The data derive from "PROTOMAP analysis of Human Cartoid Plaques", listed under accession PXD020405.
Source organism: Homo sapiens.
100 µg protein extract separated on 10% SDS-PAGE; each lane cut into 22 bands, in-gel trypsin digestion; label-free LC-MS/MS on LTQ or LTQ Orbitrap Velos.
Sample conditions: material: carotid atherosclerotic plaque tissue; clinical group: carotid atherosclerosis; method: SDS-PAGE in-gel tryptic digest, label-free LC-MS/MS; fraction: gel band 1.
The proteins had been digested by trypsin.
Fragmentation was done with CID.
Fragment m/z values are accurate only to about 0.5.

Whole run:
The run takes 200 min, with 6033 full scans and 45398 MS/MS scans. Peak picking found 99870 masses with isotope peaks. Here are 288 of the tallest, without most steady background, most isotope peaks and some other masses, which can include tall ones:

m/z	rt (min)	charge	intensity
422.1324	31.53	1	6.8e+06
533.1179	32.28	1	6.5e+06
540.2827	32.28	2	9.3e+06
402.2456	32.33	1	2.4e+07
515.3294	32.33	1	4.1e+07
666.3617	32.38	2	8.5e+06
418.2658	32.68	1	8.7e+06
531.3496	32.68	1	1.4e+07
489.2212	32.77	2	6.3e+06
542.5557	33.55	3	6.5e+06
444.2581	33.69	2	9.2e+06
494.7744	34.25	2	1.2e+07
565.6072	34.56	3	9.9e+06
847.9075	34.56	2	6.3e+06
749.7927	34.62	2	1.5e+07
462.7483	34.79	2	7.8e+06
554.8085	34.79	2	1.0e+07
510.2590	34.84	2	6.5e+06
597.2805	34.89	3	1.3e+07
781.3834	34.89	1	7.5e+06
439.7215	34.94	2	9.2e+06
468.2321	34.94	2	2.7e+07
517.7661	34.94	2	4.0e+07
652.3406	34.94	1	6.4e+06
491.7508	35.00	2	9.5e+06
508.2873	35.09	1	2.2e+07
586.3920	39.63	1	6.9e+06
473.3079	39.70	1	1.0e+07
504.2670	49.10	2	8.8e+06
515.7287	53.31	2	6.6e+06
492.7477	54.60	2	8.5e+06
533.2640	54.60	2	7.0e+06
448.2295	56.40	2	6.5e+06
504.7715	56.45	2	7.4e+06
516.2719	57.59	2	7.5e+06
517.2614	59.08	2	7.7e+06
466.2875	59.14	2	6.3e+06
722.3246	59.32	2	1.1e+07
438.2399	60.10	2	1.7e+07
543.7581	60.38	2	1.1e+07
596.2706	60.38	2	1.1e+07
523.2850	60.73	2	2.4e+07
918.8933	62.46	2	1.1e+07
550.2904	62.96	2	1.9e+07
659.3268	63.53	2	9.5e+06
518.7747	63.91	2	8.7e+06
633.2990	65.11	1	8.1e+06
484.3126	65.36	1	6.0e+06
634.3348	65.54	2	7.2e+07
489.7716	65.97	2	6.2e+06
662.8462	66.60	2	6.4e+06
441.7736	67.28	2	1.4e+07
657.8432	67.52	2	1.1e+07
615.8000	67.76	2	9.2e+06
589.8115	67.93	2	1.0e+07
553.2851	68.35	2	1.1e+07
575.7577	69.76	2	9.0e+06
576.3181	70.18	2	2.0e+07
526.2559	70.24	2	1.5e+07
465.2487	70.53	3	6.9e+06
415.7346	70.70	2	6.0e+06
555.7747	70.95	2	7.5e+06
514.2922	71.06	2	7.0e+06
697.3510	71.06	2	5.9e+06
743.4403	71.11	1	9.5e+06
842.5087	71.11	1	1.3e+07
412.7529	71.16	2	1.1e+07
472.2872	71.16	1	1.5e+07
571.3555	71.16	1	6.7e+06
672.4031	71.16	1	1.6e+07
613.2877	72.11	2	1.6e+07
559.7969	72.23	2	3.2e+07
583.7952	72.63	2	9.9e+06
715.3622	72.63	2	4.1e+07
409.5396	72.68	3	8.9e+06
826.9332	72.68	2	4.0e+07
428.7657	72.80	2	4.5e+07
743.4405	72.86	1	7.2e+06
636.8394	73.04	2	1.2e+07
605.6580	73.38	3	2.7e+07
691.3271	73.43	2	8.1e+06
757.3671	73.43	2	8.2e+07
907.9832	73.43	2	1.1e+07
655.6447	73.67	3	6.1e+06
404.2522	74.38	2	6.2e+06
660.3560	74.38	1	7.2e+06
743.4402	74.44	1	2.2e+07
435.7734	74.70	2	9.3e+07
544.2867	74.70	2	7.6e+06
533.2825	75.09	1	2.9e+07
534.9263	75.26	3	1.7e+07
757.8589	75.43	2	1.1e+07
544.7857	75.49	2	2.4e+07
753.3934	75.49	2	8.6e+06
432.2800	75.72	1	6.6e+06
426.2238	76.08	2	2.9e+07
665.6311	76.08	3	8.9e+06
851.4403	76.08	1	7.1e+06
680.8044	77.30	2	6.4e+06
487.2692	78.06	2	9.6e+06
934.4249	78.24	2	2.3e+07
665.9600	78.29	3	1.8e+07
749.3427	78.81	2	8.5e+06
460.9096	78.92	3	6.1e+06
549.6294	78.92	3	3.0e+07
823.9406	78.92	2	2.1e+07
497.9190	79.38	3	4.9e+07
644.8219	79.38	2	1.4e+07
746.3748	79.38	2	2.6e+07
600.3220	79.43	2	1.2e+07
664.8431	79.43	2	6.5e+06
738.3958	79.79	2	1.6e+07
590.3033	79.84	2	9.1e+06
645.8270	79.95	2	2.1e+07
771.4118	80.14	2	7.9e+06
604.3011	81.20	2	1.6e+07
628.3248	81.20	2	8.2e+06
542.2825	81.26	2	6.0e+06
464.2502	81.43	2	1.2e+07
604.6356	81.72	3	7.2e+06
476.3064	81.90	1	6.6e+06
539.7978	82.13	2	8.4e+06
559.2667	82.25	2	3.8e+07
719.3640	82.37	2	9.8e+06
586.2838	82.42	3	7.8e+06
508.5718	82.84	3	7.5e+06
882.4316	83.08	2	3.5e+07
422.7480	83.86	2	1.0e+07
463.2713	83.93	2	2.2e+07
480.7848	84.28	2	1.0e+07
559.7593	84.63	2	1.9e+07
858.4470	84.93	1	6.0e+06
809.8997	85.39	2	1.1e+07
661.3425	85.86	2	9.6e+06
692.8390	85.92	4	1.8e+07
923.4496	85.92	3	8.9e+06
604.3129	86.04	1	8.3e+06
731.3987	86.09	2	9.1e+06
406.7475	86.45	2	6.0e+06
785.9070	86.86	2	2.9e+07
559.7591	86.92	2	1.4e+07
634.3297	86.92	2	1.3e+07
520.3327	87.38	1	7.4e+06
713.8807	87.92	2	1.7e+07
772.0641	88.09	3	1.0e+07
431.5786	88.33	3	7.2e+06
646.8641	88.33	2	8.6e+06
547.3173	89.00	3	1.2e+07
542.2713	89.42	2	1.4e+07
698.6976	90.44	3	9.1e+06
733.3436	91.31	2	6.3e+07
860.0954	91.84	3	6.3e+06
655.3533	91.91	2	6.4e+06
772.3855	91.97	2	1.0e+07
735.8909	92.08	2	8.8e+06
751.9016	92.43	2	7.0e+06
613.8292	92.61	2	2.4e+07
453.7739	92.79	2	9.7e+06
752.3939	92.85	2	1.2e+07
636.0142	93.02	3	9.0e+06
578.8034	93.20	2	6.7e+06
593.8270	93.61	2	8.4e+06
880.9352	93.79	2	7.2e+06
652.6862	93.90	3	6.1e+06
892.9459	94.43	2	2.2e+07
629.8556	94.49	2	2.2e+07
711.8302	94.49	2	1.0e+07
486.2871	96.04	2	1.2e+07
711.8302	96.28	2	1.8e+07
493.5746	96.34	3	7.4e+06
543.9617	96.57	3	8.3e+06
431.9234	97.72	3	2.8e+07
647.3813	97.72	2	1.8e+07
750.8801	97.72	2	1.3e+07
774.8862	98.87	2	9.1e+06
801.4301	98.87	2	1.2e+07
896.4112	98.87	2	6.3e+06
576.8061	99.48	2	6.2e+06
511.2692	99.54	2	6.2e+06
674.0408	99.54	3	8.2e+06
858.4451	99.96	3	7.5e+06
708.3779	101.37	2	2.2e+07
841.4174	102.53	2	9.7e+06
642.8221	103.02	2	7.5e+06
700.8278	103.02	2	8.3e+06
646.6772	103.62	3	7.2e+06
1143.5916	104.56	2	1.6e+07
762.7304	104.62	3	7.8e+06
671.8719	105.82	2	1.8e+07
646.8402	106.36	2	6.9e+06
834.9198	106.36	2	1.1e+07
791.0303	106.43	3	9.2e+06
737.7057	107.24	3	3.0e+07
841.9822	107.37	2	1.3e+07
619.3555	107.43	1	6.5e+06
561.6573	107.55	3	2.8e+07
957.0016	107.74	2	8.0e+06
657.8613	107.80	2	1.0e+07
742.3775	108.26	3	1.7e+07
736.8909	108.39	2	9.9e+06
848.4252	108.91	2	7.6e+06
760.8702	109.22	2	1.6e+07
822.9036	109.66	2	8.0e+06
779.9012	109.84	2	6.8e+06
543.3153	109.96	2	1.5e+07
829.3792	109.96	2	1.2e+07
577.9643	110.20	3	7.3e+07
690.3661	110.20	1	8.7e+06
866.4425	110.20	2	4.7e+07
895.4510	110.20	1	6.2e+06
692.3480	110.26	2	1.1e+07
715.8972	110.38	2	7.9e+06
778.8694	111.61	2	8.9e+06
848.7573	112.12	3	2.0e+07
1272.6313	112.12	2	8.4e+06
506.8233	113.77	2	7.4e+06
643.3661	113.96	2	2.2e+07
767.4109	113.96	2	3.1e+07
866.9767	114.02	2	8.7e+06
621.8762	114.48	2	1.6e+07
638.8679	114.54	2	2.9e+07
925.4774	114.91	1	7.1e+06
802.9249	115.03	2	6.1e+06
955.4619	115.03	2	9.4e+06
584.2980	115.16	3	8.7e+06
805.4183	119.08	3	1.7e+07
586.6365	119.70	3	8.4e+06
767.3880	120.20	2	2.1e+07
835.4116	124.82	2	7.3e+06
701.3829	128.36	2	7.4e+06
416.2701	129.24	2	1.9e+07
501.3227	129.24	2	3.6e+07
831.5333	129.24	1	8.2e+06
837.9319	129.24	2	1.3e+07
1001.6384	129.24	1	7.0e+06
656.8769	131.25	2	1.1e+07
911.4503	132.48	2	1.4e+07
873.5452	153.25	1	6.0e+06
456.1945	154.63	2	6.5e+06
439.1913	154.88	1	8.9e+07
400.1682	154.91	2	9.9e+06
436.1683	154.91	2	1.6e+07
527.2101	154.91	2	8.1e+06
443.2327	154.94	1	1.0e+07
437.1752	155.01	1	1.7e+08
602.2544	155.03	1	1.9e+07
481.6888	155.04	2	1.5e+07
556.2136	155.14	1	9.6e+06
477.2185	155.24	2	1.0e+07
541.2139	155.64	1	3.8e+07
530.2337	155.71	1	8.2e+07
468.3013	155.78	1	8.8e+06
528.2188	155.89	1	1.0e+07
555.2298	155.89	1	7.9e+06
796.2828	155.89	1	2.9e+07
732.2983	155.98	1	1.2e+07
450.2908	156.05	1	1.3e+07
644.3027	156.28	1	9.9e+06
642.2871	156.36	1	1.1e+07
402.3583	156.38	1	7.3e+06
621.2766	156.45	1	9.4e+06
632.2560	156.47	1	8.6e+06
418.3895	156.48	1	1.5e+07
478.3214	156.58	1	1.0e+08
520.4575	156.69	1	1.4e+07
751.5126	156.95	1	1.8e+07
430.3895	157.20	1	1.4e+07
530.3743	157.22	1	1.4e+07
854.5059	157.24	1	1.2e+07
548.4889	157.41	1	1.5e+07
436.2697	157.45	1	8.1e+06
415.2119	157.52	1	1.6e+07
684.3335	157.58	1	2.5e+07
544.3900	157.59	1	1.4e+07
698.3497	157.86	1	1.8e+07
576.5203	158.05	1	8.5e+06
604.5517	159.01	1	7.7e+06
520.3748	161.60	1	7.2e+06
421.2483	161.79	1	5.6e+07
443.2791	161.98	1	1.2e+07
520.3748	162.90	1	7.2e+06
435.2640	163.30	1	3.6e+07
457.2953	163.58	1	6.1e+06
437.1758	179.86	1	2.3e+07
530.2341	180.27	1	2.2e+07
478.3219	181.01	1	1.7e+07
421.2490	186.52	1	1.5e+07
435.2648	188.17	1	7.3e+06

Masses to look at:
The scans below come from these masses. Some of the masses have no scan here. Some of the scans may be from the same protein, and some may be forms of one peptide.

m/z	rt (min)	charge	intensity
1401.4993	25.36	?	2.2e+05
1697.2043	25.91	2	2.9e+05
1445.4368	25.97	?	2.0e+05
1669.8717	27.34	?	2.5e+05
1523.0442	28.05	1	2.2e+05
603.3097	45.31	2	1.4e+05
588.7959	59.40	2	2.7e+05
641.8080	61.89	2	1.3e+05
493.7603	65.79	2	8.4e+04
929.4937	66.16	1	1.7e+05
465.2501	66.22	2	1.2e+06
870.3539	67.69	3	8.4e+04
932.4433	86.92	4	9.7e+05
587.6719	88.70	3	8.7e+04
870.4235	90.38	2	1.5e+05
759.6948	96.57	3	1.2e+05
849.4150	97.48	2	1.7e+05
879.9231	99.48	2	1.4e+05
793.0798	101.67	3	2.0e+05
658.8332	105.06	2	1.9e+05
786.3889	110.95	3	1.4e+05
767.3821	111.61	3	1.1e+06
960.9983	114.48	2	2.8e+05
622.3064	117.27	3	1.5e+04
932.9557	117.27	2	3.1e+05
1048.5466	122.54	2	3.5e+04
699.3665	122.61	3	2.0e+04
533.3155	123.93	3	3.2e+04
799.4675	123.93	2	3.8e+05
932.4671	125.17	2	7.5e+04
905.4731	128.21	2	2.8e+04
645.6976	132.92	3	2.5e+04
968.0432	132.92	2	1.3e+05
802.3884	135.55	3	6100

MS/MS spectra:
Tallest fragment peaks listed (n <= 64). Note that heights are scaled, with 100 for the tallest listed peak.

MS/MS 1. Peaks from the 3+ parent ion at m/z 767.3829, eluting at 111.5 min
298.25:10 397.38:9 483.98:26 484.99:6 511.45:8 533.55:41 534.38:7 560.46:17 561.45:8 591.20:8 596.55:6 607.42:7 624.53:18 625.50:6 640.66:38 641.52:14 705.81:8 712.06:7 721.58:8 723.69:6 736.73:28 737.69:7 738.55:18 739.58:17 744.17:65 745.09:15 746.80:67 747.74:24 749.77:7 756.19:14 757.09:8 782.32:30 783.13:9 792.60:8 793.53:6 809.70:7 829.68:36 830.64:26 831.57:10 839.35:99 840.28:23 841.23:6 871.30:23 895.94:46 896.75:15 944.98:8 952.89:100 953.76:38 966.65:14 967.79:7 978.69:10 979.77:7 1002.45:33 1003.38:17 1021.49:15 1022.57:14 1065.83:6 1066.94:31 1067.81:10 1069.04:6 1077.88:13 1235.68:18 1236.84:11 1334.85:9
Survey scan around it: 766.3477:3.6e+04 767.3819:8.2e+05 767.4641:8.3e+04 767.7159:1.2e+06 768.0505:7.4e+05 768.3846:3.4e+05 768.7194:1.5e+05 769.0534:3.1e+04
Peaks accounted for: 560.46 = y4, 829.68 = y7, 966.65 = y8, 483.98 = y8^2, 1065.83 = y9, 533.55 = y9^2, 591.20 = y10^2, 640.66 = y11^2, 746.80 = y13^2, 782.32 = y14^2, 839.35 = y15^2, 895.94 = y16^2, 952.89 = y17^2, 1002.45 = y18^2, 1066.94 = y19^2, 744.17 = y20^3, 298.25 = b3, 397.38 = b4, 624.53 = b6, 738.55 = b7, 809.70 = b8, 1235.68 = b12, 1334.85 = b13, 736.73 = b14^2, 871.30 = b17^2, 1077.88 = b20^2, 607.42 = b6-NH3, 721.58 = b7-NH3, 792.60 = b8-NH3, 756.19 = b15-H2O^2, 596.55 = a6, 561.45 = y4 13C, 625.50 = b6 13C, 967.79 = y8 13C, 1236.84 = b12 13C
Peptide matches:
  APEVNLNAPDVDVHGPDWNLK (prob. 0.99)

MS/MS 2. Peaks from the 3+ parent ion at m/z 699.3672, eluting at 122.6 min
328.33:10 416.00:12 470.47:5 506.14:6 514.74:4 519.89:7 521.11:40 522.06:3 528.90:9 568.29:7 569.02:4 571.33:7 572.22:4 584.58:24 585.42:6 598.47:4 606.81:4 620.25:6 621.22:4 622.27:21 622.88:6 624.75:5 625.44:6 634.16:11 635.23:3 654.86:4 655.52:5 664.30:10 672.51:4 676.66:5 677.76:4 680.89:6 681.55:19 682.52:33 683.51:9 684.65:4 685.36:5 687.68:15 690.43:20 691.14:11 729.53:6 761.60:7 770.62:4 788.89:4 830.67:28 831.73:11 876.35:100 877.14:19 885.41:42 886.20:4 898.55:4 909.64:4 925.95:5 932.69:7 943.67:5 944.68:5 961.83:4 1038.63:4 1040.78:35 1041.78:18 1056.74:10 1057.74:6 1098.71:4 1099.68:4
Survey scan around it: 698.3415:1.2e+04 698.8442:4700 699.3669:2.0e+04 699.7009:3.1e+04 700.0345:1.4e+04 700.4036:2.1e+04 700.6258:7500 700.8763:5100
Peaks accounted for: 830.67 = y7, 416.00 = y7^2, 943.67 = y8, 1040.78 = y9, 521.11 = y9^2, 664.30 = y12^2, 885.41 = y16^2, 328.33 = b3, 770.62 = b7, 898.55 = b8, 1056.74 = b10, 528.90 = b10^2, 634.16 = b12^2, 682.52 = b13^2, 690.43 = y13-H2O^2, 876.35 = y16-H2O^2, 681.55 = b6-H2O, 831.73 = y7 13C, 1041.78 = y9 13C, 1057.74 = b10 13C
Peptide matches:
  VDIPC(+57.02)NAQGTPLPVITWSK (prob. 0.99)

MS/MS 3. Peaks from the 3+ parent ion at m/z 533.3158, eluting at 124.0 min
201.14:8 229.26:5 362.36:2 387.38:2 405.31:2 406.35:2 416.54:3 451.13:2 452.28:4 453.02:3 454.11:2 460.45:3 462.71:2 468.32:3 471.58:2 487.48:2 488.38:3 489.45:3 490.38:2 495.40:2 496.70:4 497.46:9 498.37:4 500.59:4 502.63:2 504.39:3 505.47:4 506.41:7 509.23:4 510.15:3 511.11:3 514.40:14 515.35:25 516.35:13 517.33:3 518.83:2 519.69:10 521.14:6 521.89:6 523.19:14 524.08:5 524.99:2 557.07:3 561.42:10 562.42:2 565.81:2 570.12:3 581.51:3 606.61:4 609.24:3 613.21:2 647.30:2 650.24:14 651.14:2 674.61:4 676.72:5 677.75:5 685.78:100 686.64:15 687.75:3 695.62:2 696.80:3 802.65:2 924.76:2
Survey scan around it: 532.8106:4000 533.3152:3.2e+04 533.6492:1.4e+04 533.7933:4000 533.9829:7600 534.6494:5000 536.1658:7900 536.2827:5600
Peaks accounted for: 561.42 = y5, 452.28 = y8^2, 509.23 = y9^2, 468.32 = b4, 581.51 = b5, 519.69 = b9^2, 562.42 = y5 13C
Peptide matches:
  ILQILNTQITDIGR (prob. 0.90)

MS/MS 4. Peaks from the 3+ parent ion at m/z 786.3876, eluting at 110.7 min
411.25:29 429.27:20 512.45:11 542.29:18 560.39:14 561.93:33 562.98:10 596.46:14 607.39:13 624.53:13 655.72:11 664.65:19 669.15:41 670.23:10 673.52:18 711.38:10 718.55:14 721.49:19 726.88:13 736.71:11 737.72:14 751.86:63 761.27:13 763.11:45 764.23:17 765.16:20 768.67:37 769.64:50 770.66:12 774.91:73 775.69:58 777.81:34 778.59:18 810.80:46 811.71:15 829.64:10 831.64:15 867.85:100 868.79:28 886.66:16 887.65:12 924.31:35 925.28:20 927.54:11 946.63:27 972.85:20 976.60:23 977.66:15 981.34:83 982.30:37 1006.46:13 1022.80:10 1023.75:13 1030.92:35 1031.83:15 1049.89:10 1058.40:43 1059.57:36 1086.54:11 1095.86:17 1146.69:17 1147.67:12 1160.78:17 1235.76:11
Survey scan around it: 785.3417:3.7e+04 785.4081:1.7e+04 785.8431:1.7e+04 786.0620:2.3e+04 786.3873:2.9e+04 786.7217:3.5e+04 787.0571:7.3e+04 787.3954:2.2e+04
Relative to scan 1, this peptide measures about 57.01 Da heavier. Shared peaks include scan 1's b6, b12, b14^2 and y4. Moved by the same mass, divided by the ion's charge: scan 1's y8^2 to 512.45, y9^2 to 561.93, y11^2 to 669.15, y13^2 to 774.91, y14^2 to 810.80.
Peaks accounted for: 560.39 = y4, 512.45 = y8^2, 561.93 = y9^2, 669.15 = y11^2, 774.91 = y13^2, 810.80 = y14^2, 867.85 = y15^2, 924.31 = y16^2, 981.34 = y17^2, 1030.92 = y18^2, 763.11 = y20^3, 624.53 = b6, 1235.76 = b12, 736.71 = b14^2, 765.16 = b15^2, 542.29 = y4-H2O, 1006.46 = y8-NH3, 607.39 = b6-NH3
Peptide matches:
  APEVNLNAPDVDVHGPD(+57.02)WNLK (prob. 0.60)
  APEVNLNAPDVDVH(+57.02)GPDWNLK (prob. 0.10)

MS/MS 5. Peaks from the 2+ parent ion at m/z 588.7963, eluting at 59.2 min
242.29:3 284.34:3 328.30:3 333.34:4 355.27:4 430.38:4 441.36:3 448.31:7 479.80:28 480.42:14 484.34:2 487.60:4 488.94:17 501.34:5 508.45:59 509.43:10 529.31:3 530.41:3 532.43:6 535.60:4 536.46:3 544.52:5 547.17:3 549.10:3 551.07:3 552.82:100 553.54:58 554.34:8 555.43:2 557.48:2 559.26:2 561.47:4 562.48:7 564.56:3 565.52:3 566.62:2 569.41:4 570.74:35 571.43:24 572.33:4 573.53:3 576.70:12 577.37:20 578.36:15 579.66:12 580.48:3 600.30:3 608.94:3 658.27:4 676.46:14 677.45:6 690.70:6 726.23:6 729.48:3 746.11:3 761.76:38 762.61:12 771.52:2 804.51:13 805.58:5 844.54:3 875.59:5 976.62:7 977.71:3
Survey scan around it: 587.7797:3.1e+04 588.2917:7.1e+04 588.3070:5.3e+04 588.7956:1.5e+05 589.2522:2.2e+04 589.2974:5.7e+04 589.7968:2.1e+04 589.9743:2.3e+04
Peaks accounted for: 333.34 = y3, 448.31 = y4, 577.37 = y5, 676.46 = y6, 804.51 = y7, 875.59 = y8, 976.62 = y9, 488.94 = y9^2, 501.34 = b5, 729.48 = b7, 844.54 = b8, 430.38 = y4-H2O, 559.26 = y5-H2O, 479.80 = y9-H2O^2, 284.34 = b3-H2O, 355.27 = b4-H2O, 484.34 = b5-NH3, 579.66 = parent-H2O^2, 677.45 = y6 13C, 805.58 = y7 13C, 977.71 = y9 13C
Peptide matches:
  ISTAQVEDTGR (prob. 0.99)

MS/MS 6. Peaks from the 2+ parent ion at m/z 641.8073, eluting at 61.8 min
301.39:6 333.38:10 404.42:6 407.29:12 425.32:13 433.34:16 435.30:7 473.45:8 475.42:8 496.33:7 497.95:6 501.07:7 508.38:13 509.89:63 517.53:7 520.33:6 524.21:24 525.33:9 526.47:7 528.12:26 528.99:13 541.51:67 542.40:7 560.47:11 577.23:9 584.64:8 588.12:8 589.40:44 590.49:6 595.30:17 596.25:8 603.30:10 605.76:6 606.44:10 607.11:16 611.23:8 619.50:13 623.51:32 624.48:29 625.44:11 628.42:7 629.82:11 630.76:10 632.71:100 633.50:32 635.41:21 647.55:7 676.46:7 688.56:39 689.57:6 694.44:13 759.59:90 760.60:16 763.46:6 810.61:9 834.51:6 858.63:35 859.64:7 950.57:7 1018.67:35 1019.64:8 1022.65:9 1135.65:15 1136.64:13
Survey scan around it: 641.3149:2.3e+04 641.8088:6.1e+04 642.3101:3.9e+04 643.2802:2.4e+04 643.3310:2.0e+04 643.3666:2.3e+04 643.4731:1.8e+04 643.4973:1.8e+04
Peaks accounted for: 333.38 = y3, 404.42 = y4, 475.42 = y5, 589.40 = y6, 688.56 = y7, 759.59 = y8, 858.63 = y9, 1018.67 = y10, 509.89 = y10^2, 560.47 = y11^2, 425.32 = b3, 524.21 = b4, 595.30 = b5, 694.44 = b6, 950.57 = b9, 1136.64 = b11, 407.29 = b3-H2O, 676.46 = b6-H2O, 496.33 = a4, 632.71 = parent-H2O^2, 525.33 = b4 13C, 590.49 = y6 13C, 596.25 = b5 13C, 689.57 = y7 13C, 760.60 = y8 13C, 859.64 = y9 13C, 1019.64 = y10 13C
Peptide matches:
  YTC(+57.02)VAVNAAGEK (prob. 0.99)

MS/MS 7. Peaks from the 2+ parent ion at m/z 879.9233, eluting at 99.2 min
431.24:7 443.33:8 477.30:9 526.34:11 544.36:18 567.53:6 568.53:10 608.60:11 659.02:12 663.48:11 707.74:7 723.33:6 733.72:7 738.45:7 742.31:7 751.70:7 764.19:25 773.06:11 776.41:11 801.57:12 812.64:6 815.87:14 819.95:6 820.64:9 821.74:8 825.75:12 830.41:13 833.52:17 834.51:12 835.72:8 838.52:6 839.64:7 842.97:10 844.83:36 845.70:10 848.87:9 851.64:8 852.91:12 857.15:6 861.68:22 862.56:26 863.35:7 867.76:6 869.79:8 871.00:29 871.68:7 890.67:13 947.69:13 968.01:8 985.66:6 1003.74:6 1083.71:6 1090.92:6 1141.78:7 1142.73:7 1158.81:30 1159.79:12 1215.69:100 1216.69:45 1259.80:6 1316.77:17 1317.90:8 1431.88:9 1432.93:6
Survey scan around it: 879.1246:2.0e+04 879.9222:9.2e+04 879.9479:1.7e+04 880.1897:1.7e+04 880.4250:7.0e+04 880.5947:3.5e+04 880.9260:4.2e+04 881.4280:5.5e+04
Peaks accounted for: 477.30 = y5, 663.48 = y6, 776.41 = y7, 890.67 = y8, 1003.74 = y9, 1215.69 = y11, 608.60 = y11^2, 1316.77 = y12, 659.02 = y12^2, 1431.88 = y13, 773.06 = y14^2, 830.41 = y15^2, 443.33 = b4, 544.36 = b5, 985.66 = y9-H2O, 764.19 = y14-H2O^2, 526.34 = b5-H2O, 738.45 = b7-H2O, 851.64 = b8-H2O, 871.00 = parent-H2O^2, 1216.69 = y11 13C, 1317.90 = y12 13C, 1432.93 = y13 13C
Peptide matches:
  VDIDTPDINIE(+57.02)GSEGK (prob. 0.50)
  VDIDTPDINIEGSE(+57.02)GK (prob. 0.25)

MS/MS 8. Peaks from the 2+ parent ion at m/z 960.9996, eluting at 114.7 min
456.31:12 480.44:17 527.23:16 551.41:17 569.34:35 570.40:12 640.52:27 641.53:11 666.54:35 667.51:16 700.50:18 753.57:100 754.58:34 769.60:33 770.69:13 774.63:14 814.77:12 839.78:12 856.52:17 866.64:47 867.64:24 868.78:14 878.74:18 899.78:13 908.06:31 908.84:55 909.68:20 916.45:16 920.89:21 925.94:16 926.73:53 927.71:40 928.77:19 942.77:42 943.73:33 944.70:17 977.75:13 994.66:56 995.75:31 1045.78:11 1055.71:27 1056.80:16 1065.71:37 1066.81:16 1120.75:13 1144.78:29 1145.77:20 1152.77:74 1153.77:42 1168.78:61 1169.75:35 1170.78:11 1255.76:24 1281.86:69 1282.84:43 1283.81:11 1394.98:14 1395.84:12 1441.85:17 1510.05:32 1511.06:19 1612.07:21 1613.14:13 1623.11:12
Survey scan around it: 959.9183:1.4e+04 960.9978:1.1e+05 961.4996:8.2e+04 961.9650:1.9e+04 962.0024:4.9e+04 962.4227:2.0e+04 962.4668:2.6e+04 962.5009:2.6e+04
Peaks accounted for: 480.44 = y4, 551.41 = y5, 666.54 = y6, 753.57 = y7, 866.64 = y8, 994.66 = y9, 1065.71 = y10, 1152.77 = y11, 1281.86 = y12, 1394.98 = y13, 1510.05 = y14, 1623.11 = y15, 640.52 = b6, 769.60 = b7, 856.52 = b8, 1055.71 = b10, 1168.78 = b11, 1255.76 = b12, 1441.85 = b14, 1612.07 = b16, 667.51 = y6 13C, 754.58 = y7 13C, 770.69 = b7 13C, 867.64 = y8 13C, 995.75 = y9 13C, 1056.80 = b10 13C, 1066.81 = y10 13C, 1153.77 = y11 13C, 1169.75 = b11 13C, 1282.84 = y12 13C, 1395.84 = y13 13C, 1511.06 = y14 13C, 1613.14 = b16 13C
Peptide matches:
  GQIIDIESAQISDAGIYK (prob. 0.99)

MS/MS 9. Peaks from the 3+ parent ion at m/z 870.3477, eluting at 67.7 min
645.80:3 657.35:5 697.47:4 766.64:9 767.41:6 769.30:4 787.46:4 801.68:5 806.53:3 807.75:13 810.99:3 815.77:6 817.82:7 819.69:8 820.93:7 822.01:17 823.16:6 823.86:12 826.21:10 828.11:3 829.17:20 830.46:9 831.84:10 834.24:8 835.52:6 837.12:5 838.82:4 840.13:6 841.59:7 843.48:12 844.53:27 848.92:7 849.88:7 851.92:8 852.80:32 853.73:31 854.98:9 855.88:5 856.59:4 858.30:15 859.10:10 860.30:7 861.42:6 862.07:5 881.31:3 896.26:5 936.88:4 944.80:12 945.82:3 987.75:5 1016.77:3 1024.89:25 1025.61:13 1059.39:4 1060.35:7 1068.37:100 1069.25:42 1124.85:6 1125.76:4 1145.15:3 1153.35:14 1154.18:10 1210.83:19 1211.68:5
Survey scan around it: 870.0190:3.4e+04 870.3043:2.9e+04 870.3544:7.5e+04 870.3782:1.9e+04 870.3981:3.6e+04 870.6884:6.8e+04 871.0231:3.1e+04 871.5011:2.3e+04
Peaks accounted for: 944.80 = y15^2, 1024.89 = y16^2, 1068.37 = y17^2, 1153.35 = y19^2, 1210.83 = y20^2, 807.75 = y20^3
Peptide matches:
  TSDGLSC(+57.02)QDIN(+0.98)EC(+57.02)QESSPC(+57.02)HQR (prob. 0.55)
  TSDGLSC(+57.02)QDINEC(+57.02)Q(+0.98)ESSPC(+57.02)HQR (prob. 0.25)
  TSDGLSC(+57.02)QDINEC(+57.02)QESSPC(+57.02)HQ(+0.98)R (prob. 0.05)
  TSDGLSC(+57.02)Q(+0.98)DINEC(+57.02)QESSPC(+57.02)HQR (prob. 0.05)

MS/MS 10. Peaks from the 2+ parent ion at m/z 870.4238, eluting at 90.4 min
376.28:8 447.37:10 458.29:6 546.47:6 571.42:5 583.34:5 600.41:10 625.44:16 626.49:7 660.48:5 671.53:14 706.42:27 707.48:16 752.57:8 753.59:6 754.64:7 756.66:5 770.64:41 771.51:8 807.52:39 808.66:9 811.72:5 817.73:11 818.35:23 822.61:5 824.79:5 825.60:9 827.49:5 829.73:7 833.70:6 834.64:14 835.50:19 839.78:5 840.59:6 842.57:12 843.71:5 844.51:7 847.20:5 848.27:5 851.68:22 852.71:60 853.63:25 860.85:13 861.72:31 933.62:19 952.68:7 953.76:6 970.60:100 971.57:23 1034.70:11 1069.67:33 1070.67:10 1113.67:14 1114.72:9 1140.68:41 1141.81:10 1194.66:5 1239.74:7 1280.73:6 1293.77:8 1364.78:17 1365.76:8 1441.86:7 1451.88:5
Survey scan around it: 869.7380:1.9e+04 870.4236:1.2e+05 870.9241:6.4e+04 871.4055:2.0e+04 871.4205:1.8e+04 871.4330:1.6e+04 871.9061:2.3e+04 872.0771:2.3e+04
Peaks accounted for: 376.28 = y3, 447.37 = y4, 546.47 = y5, 706.42 = y6, 807.52 = y7, 970.60 = y8, 1069.67 = y9, 1140.68 = y10, 1239.74 = y11, 1441.86 = y13, 600.41 = b6, 671.53 = b7, 770.64 = b8, 933.62 = b9, 1034.70 = b10, 1194.66 = b11, 1293.77 = b12, 1364.78 = b13, 1451.88 = b14, 952.68 = y8-H2O, 583.34 = b6-NH3, 752.57 = b8-H2O, 861.72 = parent-H2O^2, 707.48 = y6 13C, 771.51 = b8 13C, 808.66 = y7 13C, 971.57 = y8 13C, 1070.67 = y9 13C, 1141.81 = y10 13C, 1365.76 = b13 13C
Peptide matches:
  AQVSDVAVYTC(+57.02)VASNR (prob. 0.99)

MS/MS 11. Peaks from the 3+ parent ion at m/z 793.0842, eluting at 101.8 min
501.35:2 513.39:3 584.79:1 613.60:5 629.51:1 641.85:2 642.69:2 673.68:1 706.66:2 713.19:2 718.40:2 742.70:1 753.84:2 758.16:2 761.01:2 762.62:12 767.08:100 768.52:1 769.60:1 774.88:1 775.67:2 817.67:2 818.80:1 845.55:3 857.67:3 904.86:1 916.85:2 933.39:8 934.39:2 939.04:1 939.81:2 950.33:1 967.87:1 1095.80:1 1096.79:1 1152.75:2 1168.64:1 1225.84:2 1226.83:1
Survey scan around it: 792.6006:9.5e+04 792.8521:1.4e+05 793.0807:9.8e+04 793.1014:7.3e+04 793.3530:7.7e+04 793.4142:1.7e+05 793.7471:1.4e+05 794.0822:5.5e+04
Peaks accounted for: 501.35 = y5, 857.67 = y8, 1225.84 = y12, 613.60 = y12^2, 762.62 = y14^2, 933.39 = y18^2, 513.39 = b5, 1226.83 = y12 13C
Peptide matches:
  IKGDVPSVGLE(+57.02)GPDVDLQGPEAK (prob. 0.20)
  IKGDVPSVGLEGPD(+57.02)VDLQGPEAK (prob. 0.10)

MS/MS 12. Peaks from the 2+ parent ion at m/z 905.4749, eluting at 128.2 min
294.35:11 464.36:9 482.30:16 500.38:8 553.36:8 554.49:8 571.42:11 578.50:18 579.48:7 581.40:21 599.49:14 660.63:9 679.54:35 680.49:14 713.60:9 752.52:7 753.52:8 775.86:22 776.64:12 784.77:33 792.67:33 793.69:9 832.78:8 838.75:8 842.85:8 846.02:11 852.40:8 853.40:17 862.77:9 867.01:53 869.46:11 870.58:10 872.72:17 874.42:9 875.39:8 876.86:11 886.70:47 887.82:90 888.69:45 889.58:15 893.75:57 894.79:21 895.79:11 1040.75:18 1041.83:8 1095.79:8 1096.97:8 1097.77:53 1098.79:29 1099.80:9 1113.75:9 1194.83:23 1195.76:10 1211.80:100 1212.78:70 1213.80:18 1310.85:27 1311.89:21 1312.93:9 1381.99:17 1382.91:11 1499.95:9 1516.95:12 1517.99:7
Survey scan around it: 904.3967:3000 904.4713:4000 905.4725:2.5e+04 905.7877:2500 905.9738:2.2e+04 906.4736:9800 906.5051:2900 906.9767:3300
Peaks accounted for: 294.35 = y2, 464.36 = y4, 578.50 = y5, 679.54 = y6, 792.67 = y7, 893.75 = y8, 1040.75 = y9, 1097.77 = y10, 1211.80 = y11, 1310.85 = y12, 1381.99 = y13, 784.77 = y15^2, 500.38 = b5, 599.49 = b6, 713.60 = b7, 1516.95 = b15, 482.30 = b5-H2O, 581.40 = b6-H2O, 752.52 = b8-H2O, 753.52 = b8-NH3, 1113.75 = b11-H2O, 1499.95 = b15-NH3, 571.42 = a6, 579.48 = y5 13C, 680.49 = y6 13C, 793.69 = y7 13C, 894.79 = y8 13C, 1041.83 = y9 13C, 1098.79 = y10 13C, 1212.78 = y11 13C, 1311.89 = y12 13C, 1382.91 = y13 13C, 1517.99 = b15 13C
Peptide matches:
  EIGEAVNGFTLTNAVFK (prob. 0.99)

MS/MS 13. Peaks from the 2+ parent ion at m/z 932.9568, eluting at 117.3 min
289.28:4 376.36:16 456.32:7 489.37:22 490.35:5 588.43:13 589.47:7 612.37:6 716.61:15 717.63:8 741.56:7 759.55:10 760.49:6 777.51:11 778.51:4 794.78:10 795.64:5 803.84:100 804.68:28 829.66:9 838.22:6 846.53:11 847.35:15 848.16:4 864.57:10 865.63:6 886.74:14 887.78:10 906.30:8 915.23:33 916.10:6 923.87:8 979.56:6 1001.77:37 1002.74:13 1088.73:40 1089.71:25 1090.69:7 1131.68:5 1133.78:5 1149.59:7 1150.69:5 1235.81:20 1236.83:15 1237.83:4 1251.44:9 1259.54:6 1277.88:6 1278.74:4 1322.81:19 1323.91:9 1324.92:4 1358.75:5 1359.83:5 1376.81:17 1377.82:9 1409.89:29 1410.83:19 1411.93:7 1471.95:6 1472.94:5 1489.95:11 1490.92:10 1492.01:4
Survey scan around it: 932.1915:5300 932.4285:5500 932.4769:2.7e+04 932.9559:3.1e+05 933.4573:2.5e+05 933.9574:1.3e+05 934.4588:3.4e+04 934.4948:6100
Peaks accounted for: 289.28 = y3, 376.36 = y4, 489.37 = y5, 588.43 = y6, 716.61 = y7, 829.66 = y8, 886.74 = y9, 1001.77 = y10, 1088.73 = y11, 1235.81 = y12, 1322.81 = y13, 1409.89 = y14, 803.84 = y16^2, 847.35 = y17^2, 456.32 = b5, 777.51 = b8, 864.57 = b9, 979.56 = b10, 1149.59 = b12, 1376.81 = b14, 1489.95 = b15, 794.78 = y16-H2O^2, 838.22 = y17-H2O^2, 612.37 = b7-H2O, 759.55 = b8-H2O, 846.53 = b9-H2O, 1131.68 = b12-H2O, 1358.75 = b14-H2O, 1359.83 = b14-NH3, 1471.95 = b15-H2O, 490.35 = y5 13C, 717.63 = y7 13C, 778.51 = b8 13C, 865.63 = b9 13C, 887.78 = y9 13C, 1002.74 = y10 13C, 1089.71 = y11 13C, 1150.69 = b12 13C, 1236.83 = y12 13C, 1323.91 = y13 13C, 1377.82 = b14 13C, 1410.83 = y14 13C
Peptide matches:
  DGSPVSSFSN(+0.98)GLQVLSGGR (prob. 0.98)

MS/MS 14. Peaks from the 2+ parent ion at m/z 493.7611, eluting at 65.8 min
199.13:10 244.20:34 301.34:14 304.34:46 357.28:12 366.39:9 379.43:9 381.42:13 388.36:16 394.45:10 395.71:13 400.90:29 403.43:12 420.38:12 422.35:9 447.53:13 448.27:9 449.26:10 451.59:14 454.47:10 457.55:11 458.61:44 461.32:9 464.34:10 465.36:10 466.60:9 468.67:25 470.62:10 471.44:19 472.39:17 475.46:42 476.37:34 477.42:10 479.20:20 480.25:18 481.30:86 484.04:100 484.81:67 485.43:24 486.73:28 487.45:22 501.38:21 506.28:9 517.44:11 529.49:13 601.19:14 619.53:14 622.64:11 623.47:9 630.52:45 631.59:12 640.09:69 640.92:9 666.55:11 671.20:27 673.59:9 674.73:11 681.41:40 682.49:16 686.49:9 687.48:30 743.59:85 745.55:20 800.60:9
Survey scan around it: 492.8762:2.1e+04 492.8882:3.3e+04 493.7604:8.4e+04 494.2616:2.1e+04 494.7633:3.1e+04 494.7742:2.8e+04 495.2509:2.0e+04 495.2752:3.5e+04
Peaks accounted for: no ion series assigned
Peptide matches: unknown

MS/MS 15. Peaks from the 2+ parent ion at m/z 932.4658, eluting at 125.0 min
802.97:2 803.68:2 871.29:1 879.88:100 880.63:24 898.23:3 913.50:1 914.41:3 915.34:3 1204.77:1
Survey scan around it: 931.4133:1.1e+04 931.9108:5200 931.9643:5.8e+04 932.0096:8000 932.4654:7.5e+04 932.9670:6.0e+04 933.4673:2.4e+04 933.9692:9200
Peaks accounted for: no ion series assigned
Peptide matches:
  DGSPVSSFSNGLQVLSGGR (prob. 0.60)

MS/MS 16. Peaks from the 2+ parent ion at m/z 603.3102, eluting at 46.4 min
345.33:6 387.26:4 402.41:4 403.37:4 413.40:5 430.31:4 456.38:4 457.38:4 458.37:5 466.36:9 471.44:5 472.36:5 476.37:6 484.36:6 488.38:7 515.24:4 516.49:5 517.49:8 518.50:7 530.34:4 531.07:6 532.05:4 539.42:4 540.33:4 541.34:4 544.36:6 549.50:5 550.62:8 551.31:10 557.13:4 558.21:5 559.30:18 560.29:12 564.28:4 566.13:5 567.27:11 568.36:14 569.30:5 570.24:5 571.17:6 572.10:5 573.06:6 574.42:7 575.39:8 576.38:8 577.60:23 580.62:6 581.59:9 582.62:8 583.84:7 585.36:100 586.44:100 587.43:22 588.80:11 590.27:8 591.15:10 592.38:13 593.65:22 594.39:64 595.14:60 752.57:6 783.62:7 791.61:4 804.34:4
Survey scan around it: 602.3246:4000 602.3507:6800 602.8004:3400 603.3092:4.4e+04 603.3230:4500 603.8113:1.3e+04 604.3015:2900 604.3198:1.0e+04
Peaks accounted for: 345.33 = y3, 458.37 = y4, 594.39 = parent-H2O^2
Peptide matches:
  MRAEMELGLR (prob. 0.98)

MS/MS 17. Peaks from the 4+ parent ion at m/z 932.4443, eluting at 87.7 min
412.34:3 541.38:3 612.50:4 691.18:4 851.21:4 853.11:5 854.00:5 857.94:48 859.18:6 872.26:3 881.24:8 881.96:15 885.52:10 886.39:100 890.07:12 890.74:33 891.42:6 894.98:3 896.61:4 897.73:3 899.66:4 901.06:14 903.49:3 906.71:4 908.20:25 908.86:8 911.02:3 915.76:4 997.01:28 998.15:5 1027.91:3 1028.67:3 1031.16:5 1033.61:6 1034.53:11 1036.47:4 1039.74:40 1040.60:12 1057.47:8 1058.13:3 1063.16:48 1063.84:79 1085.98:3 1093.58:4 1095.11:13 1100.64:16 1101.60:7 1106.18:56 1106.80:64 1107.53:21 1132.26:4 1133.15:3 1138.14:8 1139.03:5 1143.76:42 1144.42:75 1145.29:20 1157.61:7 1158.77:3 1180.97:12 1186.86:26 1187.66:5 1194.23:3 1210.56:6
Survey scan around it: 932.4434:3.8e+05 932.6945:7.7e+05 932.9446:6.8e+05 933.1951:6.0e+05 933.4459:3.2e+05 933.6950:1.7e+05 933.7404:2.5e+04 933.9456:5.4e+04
Peaks accounted for: no ion series assigned
Peptide matches: none found

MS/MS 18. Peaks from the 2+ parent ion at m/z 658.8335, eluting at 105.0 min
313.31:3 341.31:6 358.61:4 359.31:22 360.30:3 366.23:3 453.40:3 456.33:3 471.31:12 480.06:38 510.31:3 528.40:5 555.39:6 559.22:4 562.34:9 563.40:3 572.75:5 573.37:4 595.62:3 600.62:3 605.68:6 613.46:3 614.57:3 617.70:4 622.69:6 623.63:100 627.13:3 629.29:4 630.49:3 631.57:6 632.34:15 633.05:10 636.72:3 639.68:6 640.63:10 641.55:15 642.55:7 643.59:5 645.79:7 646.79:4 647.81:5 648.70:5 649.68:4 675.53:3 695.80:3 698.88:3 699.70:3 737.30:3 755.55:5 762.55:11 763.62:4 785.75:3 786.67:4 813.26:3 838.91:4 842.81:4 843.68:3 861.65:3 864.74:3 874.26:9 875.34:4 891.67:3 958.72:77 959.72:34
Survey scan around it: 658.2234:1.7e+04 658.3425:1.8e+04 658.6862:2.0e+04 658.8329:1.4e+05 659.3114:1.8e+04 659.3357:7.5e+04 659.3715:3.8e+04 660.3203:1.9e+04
Peaks accounted for: 562.34 = y5, 675.53 = y6, 762.55 = y7, 861.65 = y8, 958.72 = y9, 480.06 = y9^2, 359.31 = b3, 456.33 = b4, 555.39 = b5, 755.55 = b7, 341.31 = b3-H2O, 360.30 = b3 13C, 563.40 = y5 13C, 763.62 = y7 13C, 959.72 = y9 13C
Peptide matches:
  DGWPVSLSNSVR (prob. 0.99)

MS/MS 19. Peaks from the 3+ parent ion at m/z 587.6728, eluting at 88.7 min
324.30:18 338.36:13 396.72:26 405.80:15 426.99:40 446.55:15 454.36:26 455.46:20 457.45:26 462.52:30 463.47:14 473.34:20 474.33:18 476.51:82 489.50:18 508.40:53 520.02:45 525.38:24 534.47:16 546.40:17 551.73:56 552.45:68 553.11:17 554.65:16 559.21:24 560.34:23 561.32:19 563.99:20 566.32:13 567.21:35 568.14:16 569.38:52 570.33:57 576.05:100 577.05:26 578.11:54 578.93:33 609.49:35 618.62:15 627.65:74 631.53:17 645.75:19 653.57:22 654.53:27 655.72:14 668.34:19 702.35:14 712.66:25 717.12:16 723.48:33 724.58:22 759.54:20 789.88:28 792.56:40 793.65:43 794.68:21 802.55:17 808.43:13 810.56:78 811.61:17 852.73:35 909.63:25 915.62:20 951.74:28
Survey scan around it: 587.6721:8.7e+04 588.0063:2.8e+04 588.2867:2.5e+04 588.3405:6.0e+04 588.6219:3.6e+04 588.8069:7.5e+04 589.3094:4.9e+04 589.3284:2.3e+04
Peaks accounted for: 338.36 = y2, 508.40 = y4, 609.49 = y5, 723.48 = y6, 810.56 = y7, 405.80 = y7^2, 909.63 = y8, 654.53 = y12^2, 653.57 = b6, 852.73 = b8, 426.99 = b8^2, 951.74 = b9, 476.51 = b9^2, 627.65 = b12^2, 712.66 = b14^2, 811.61 = y7 13C
Peptide matches:
  KLVIAQAQVSNTGLYR (prob. 0.99)

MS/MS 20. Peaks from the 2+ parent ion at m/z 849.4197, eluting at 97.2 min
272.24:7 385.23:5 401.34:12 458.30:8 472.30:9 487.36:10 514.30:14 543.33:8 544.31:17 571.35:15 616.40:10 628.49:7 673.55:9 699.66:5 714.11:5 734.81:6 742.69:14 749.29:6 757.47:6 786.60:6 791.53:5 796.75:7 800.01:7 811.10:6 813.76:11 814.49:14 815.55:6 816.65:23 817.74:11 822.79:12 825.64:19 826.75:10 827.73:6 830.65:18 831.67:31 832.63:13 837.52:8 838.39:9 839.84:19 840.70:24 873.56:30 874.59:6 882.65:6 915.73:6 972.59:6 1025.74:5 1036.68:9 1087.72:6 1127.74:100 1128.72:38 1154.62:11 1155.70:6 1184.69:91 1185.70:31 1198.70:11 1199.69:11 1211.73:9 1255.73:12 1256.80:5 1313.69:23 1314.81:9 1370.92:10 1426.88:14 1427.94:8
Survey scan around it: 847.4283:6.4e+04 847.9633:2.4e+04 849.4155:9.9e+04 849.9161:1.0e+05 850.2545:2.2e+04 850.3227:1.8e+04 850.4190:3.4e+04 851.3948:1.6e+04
Peaks accounted for: 487.36 = y4, 544.31 = y5, 673.55 = y6, 786.60 = y7, 873.56 = y8, 972.59 = y9, 1087.72 = y10, 1184.69 = y11, 1255.73 = y12, 628.49 = y12^2, 742.69 = y14^2, 800.01 = y15^2, 514.30 = b5, 825.64 = b8, 1025.74 = b10, 1154.62 = b11, 1211.73 = b12, 840.70 = parent-H2O^2, 826.75 = b8 13C, 874.59 = y8 13C, 1155.70 = b11 13C, 1185.70 = y11 13C, 1256.80 = y12 13C
Peptide matches:
  VDIDAPDVSIEGPD(+57.02)AK (prob. 0.70)

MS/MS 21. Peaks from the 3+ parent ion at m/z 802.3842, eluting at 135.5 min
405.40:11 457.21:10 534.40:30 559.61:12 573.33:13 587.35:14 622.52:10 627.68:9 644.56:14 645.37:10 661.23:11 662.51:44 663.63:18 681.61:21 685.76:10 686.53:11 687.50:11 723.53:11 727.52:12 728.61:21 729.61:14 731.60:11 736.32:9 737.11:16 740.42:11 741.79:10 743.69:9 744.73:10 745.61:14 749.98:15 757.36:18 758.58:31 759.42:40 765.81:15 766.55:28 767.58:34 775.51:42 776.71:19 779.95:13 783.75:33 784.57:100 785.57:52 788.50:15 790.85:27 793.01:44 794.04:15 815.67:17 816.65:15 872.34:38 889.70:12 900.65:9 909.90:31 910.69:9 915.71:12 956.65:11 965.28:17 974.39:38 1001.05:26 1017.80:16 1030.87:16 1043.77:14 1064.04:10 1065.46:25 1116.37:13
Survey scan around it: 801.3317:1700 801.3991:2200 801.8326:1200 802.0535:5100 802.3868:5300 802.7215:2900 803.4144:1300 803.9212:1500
Peaks accounted for: 405.40 = y3, 534.40 = y4, 662.51 = y5, 775.51 = y6, 1017.80 = y8, 909.90 = y15^2, 974.39 = y16^2, 587.35 = b6, 915.71 = b9, 759.42 = b14^2, 872.34 = b16^2, 1001.05 = b18^2, 1116.37 = b20^2, 663.63 = y5 13C, 776.71 = y6 13C
Peptide matches:
  DAASLESQLQDTQ(+0.98)ELLQEETR (prob. 0.45)
  DAASLESQLQ(+0.98)DTQELLQEETR (prob. 0.40)
  DAASLESQ(+0.98)LQDTQELLQEETR (prob. 0.10)

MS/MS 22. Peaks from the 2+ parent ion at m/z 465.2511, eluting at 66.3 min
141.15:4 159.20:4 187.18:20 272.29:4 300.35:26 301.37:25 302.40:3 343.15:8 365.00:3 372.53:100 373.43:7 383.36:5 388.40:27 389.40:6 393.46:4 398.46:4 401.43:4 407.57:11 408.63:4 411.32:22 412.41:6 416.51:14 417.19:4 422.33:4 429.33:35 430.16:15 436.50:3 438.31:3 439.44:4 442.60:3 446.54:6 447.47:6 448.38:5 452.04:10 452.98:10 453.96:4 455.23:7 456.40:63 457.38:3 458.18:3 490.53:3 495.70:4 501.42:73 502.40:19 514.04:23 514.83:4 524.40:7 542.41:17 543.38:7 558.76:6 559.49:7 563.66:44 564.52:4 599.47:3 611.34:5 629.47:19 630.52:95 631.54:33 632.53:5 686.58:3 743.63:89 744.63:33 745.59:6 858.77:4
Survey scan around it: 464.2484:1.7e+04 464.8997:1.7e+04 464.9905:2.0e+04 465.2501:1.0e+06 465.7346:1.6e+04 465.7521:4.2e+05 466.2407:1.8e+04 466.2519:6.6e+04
Peaks accounted for: 301.37 = y3, 388.40 = y4, 501.42 = y5, 630.52 = y6, 743.63 = y7, 372.53 = y7^2, 187.18 = b2, 300.35 = b3, 429.33 = b4, 542.41 = b5, 629.47 = b6, 686.58 = b7, 411.32 = b4-H2O, 524.40 = b5-H2O, 159.20 = a2, 272.29 = a3, 456.40 = parent-H2O^2, 389.40 = y4 13C, 412.41 = b4-H2O 13C, 502.40 = y5 13C, 543.38 = b5 13C, 631.54 = y6 13C, 744.63 = y7 13C
Peptide matches:
  ADIEISGPK (prob. 0.99)

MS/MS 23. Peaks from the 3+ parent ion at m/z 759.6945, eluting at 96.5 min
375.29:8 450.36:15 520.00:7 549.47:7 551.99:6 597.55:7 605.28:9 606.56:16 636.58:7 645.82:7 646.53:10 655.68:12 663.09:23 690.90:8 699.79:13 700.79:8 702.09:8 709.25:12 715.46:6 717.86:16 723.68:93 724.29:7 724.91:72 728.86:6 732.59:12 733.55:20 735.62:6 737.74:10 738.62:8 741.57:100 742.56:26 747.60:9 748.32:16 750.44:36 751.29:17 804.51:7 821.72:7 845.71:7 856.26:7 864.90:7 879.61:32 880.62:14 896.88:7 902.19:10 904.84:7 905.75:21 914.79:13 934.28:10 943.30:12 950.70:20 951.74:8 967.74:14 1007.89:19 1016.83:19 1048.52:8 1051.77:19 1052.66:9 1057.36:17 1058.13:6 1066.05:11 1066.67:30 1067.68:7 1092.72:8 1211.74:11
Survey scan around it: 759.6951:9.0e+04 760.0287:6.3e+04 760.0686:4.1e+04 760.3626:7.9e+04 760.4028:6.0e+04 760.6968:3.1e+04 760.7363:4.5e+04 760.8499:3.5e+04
Peaks accounted for: 450.36 = y4, 549.47 = y5, 636.58 = y6, 750.44 = y7, 879.61 = y8, 950.70 = y9, 1051.77 = y10, 1211.74 = y11, 606.56 = y11^2, 737.74 = y13^2, 646.53 = b6, 804.51 = b8, 967.74 = b9, 1066.67 = b10, 821.72 = b15^2, 914.79 = b17^2, 943.30 = b18^2, 1016.83 = b19^2, 1066.05 = b20^2, 375.29 = y3-H2O, 732.59 = y7-H2O, 733.55 = y7-NH3, 597.55 = y11-H2O^2, 905.75 = b17-H2O^2, 934.28 = b18-H2O^2, 1057.36 = b20-H2O^2, 655.68 = b12-H2O^2 or y12^2, 751.29 = y7 13C, 880.62 = y8 13C, 951.74 = y9 13C, 1052.66 = y10 13C, 1067.68 = b10 13C
Peptide matches:
  VSKEDSGTYVC(+57.02)TAENSVGFVK (prob. 0.99)

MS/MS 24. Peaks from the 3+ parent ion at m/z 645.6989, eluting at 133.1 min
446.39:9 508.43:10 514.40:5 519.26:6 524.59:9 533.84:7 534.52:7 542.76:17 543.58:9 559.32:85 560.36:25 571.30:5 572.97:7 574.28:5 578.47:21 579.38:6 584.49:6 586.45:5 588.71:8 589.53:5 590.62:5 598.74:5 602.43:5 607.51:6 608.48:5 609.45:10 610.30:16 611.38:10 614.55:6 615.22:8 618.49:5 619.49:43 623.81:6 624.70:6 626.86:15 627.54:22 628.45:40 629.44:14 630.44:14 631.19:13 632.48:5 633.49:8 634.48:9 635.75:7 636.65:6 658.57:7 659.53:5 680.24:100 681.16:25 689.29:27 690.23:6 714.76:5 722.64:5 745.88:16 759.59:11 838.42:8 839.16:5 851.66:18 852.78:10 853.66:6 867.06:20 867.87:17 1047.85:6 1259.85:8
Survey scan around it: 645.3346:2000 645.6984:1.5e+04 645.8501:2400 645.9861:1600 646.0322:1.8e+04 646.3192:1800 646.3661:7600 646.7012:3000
Peaks accounted for: 446.39 = y5, 559.32 = y6, 658.57 = y7, 759.59 = y8, 542.76 = y11^2, 607.51 = y12^2, 714.76 = y14^2, 508.43 = b5, 609.45 = b6, 722.64 = b7, 851.66 = b8, 1047.85 = b10, 524.59 = b10^2, 689.29 = b13^2, 745.88 = b14^2, 838.42 = b16^2, 1259.85 = b12-H2O, 680.24 = b13-H2O^2, 560.36 = y6 13C, 852.78 = b8 13C
Peptide matches:
  SPPIITLEPVETVINAGGK (prob. 0.99)

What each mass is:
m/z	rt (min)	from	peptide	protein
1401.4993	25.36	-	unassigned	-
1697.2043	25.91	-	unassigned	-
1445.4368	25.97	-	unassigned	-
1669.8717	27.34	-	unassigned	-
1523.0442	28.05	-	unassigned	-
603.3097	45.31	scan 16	MRAEMELGLR	HK1
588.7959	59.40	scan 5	ISTAQVEDTGR	HMCN1
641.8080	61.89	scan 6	YTC(+57.02)VAVNAAGEK	HMCN1
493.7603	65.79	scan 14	unassigned	-
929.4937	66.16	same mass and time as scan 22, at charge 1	ADIEISGPK	AHNAK
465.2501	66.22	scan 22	ADIEISGPK	AHNAK
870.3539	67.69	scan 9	TSDGLSC(+57.02)QDIN(+0.98)EC(+57.02)QESSPC(+57.02)HQR (site uncertain)	HMCN1
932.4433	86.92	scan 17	unassigned	-
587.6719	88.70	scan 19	KLVIAQAQVSNTGLYR	HMCN1
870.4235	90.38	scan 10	AQVSDVAVYTC(+57.02)VASNR	HMCN1
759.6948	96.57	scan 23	VSKEDSGTYVC(+57.02)TAENSVGFVK	HMCN1
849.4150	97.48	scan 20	VDIDAPDVSIEGPD(+57.02)AK (uncertain)	AHNAK, if the peptide is right
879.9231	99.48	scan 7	VDIDTPDINIE(+57.02)GSEGK (only a guess)	AHNAK, if the peptide is right
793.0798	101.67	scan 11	IKGDVPSVGLE(+57.02)GPDVDLQGPEAK (only a guess)	AHNAK, if the peptide is right
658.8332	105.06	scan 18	DGWPVSLSNSVR	HMCN1
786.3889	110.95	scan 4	APEVNLNAPDVDVHGPD(+57.02)WNLK (uncertain)	AHNAK, if the peptide is right
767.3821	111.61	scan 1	APEVNLNAPDVDVHGPDWNLK	AHNAK
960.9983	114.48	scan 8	GQIIDIESAQISDAGIYK	HMCN1
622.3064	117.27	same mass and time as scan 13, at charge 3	DGSPVSSFSN(+0.98)GLQVLSGGR	HMCN1
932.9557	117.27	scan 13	DGSPVSSFSN(+0.98)GLQVLSGGR	HMCN1
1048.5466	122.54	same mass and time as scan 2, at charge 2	VDIPC(+57.02)NAQGTPLPVITWSK	HMCN1
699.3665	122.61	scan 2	VDIPC(+57.02)NAQGTPLPVITWSK	HMCN1
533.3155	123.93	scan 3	ILQILNTQITDIGR	HMCN1
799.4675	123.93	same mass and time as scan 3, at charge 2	ILQILNTQITDIGR	HMCN1
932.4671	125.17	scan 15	DGSPVSSFSNGLQVLSGGR (uncertain)	HMCN1, if the peptide is right
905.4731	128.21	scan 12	EIGEAVNGFTLTNAVFK	HMCN1
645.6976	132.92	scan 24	SPPIITLEPVETVINAGGK	HMCN1
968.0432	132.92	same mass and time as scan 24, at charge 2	SPPIITLEPVETVINAGGK	HMCN1
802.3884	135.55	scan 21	DAASLESQLQDTQ(+0.98)ELLQEETR (site uncertain)	MYH10

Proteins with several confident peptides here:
- Scans 1 and 22: 2 peptides of Neuroblast differentiation-associated protein AHNAK (AHNAK, Q09666). These scans cover residues 3453-3473 and 4343-4351 of its 5890 residues. Scans 4, 7, 11 and 20 may belong here too.
- Scans 2, 3, 5, 6, 8, 9, 10, 12, 13, 18, 19, 23 and 24: 13 peptides of Hemicentin-1 (HMCN1, Q96RW7). These scans cover residues 1188-1206, 1789-1804, 1973-1990, 2048-2066, 2081-2092, 2423-2434, 2927-2940, 3403-3418, 3586-3596, 4318-4338, 4438-4456, 4940-4956 and 5184-5205 of its 5635 residues. Scan 15 may belong here too.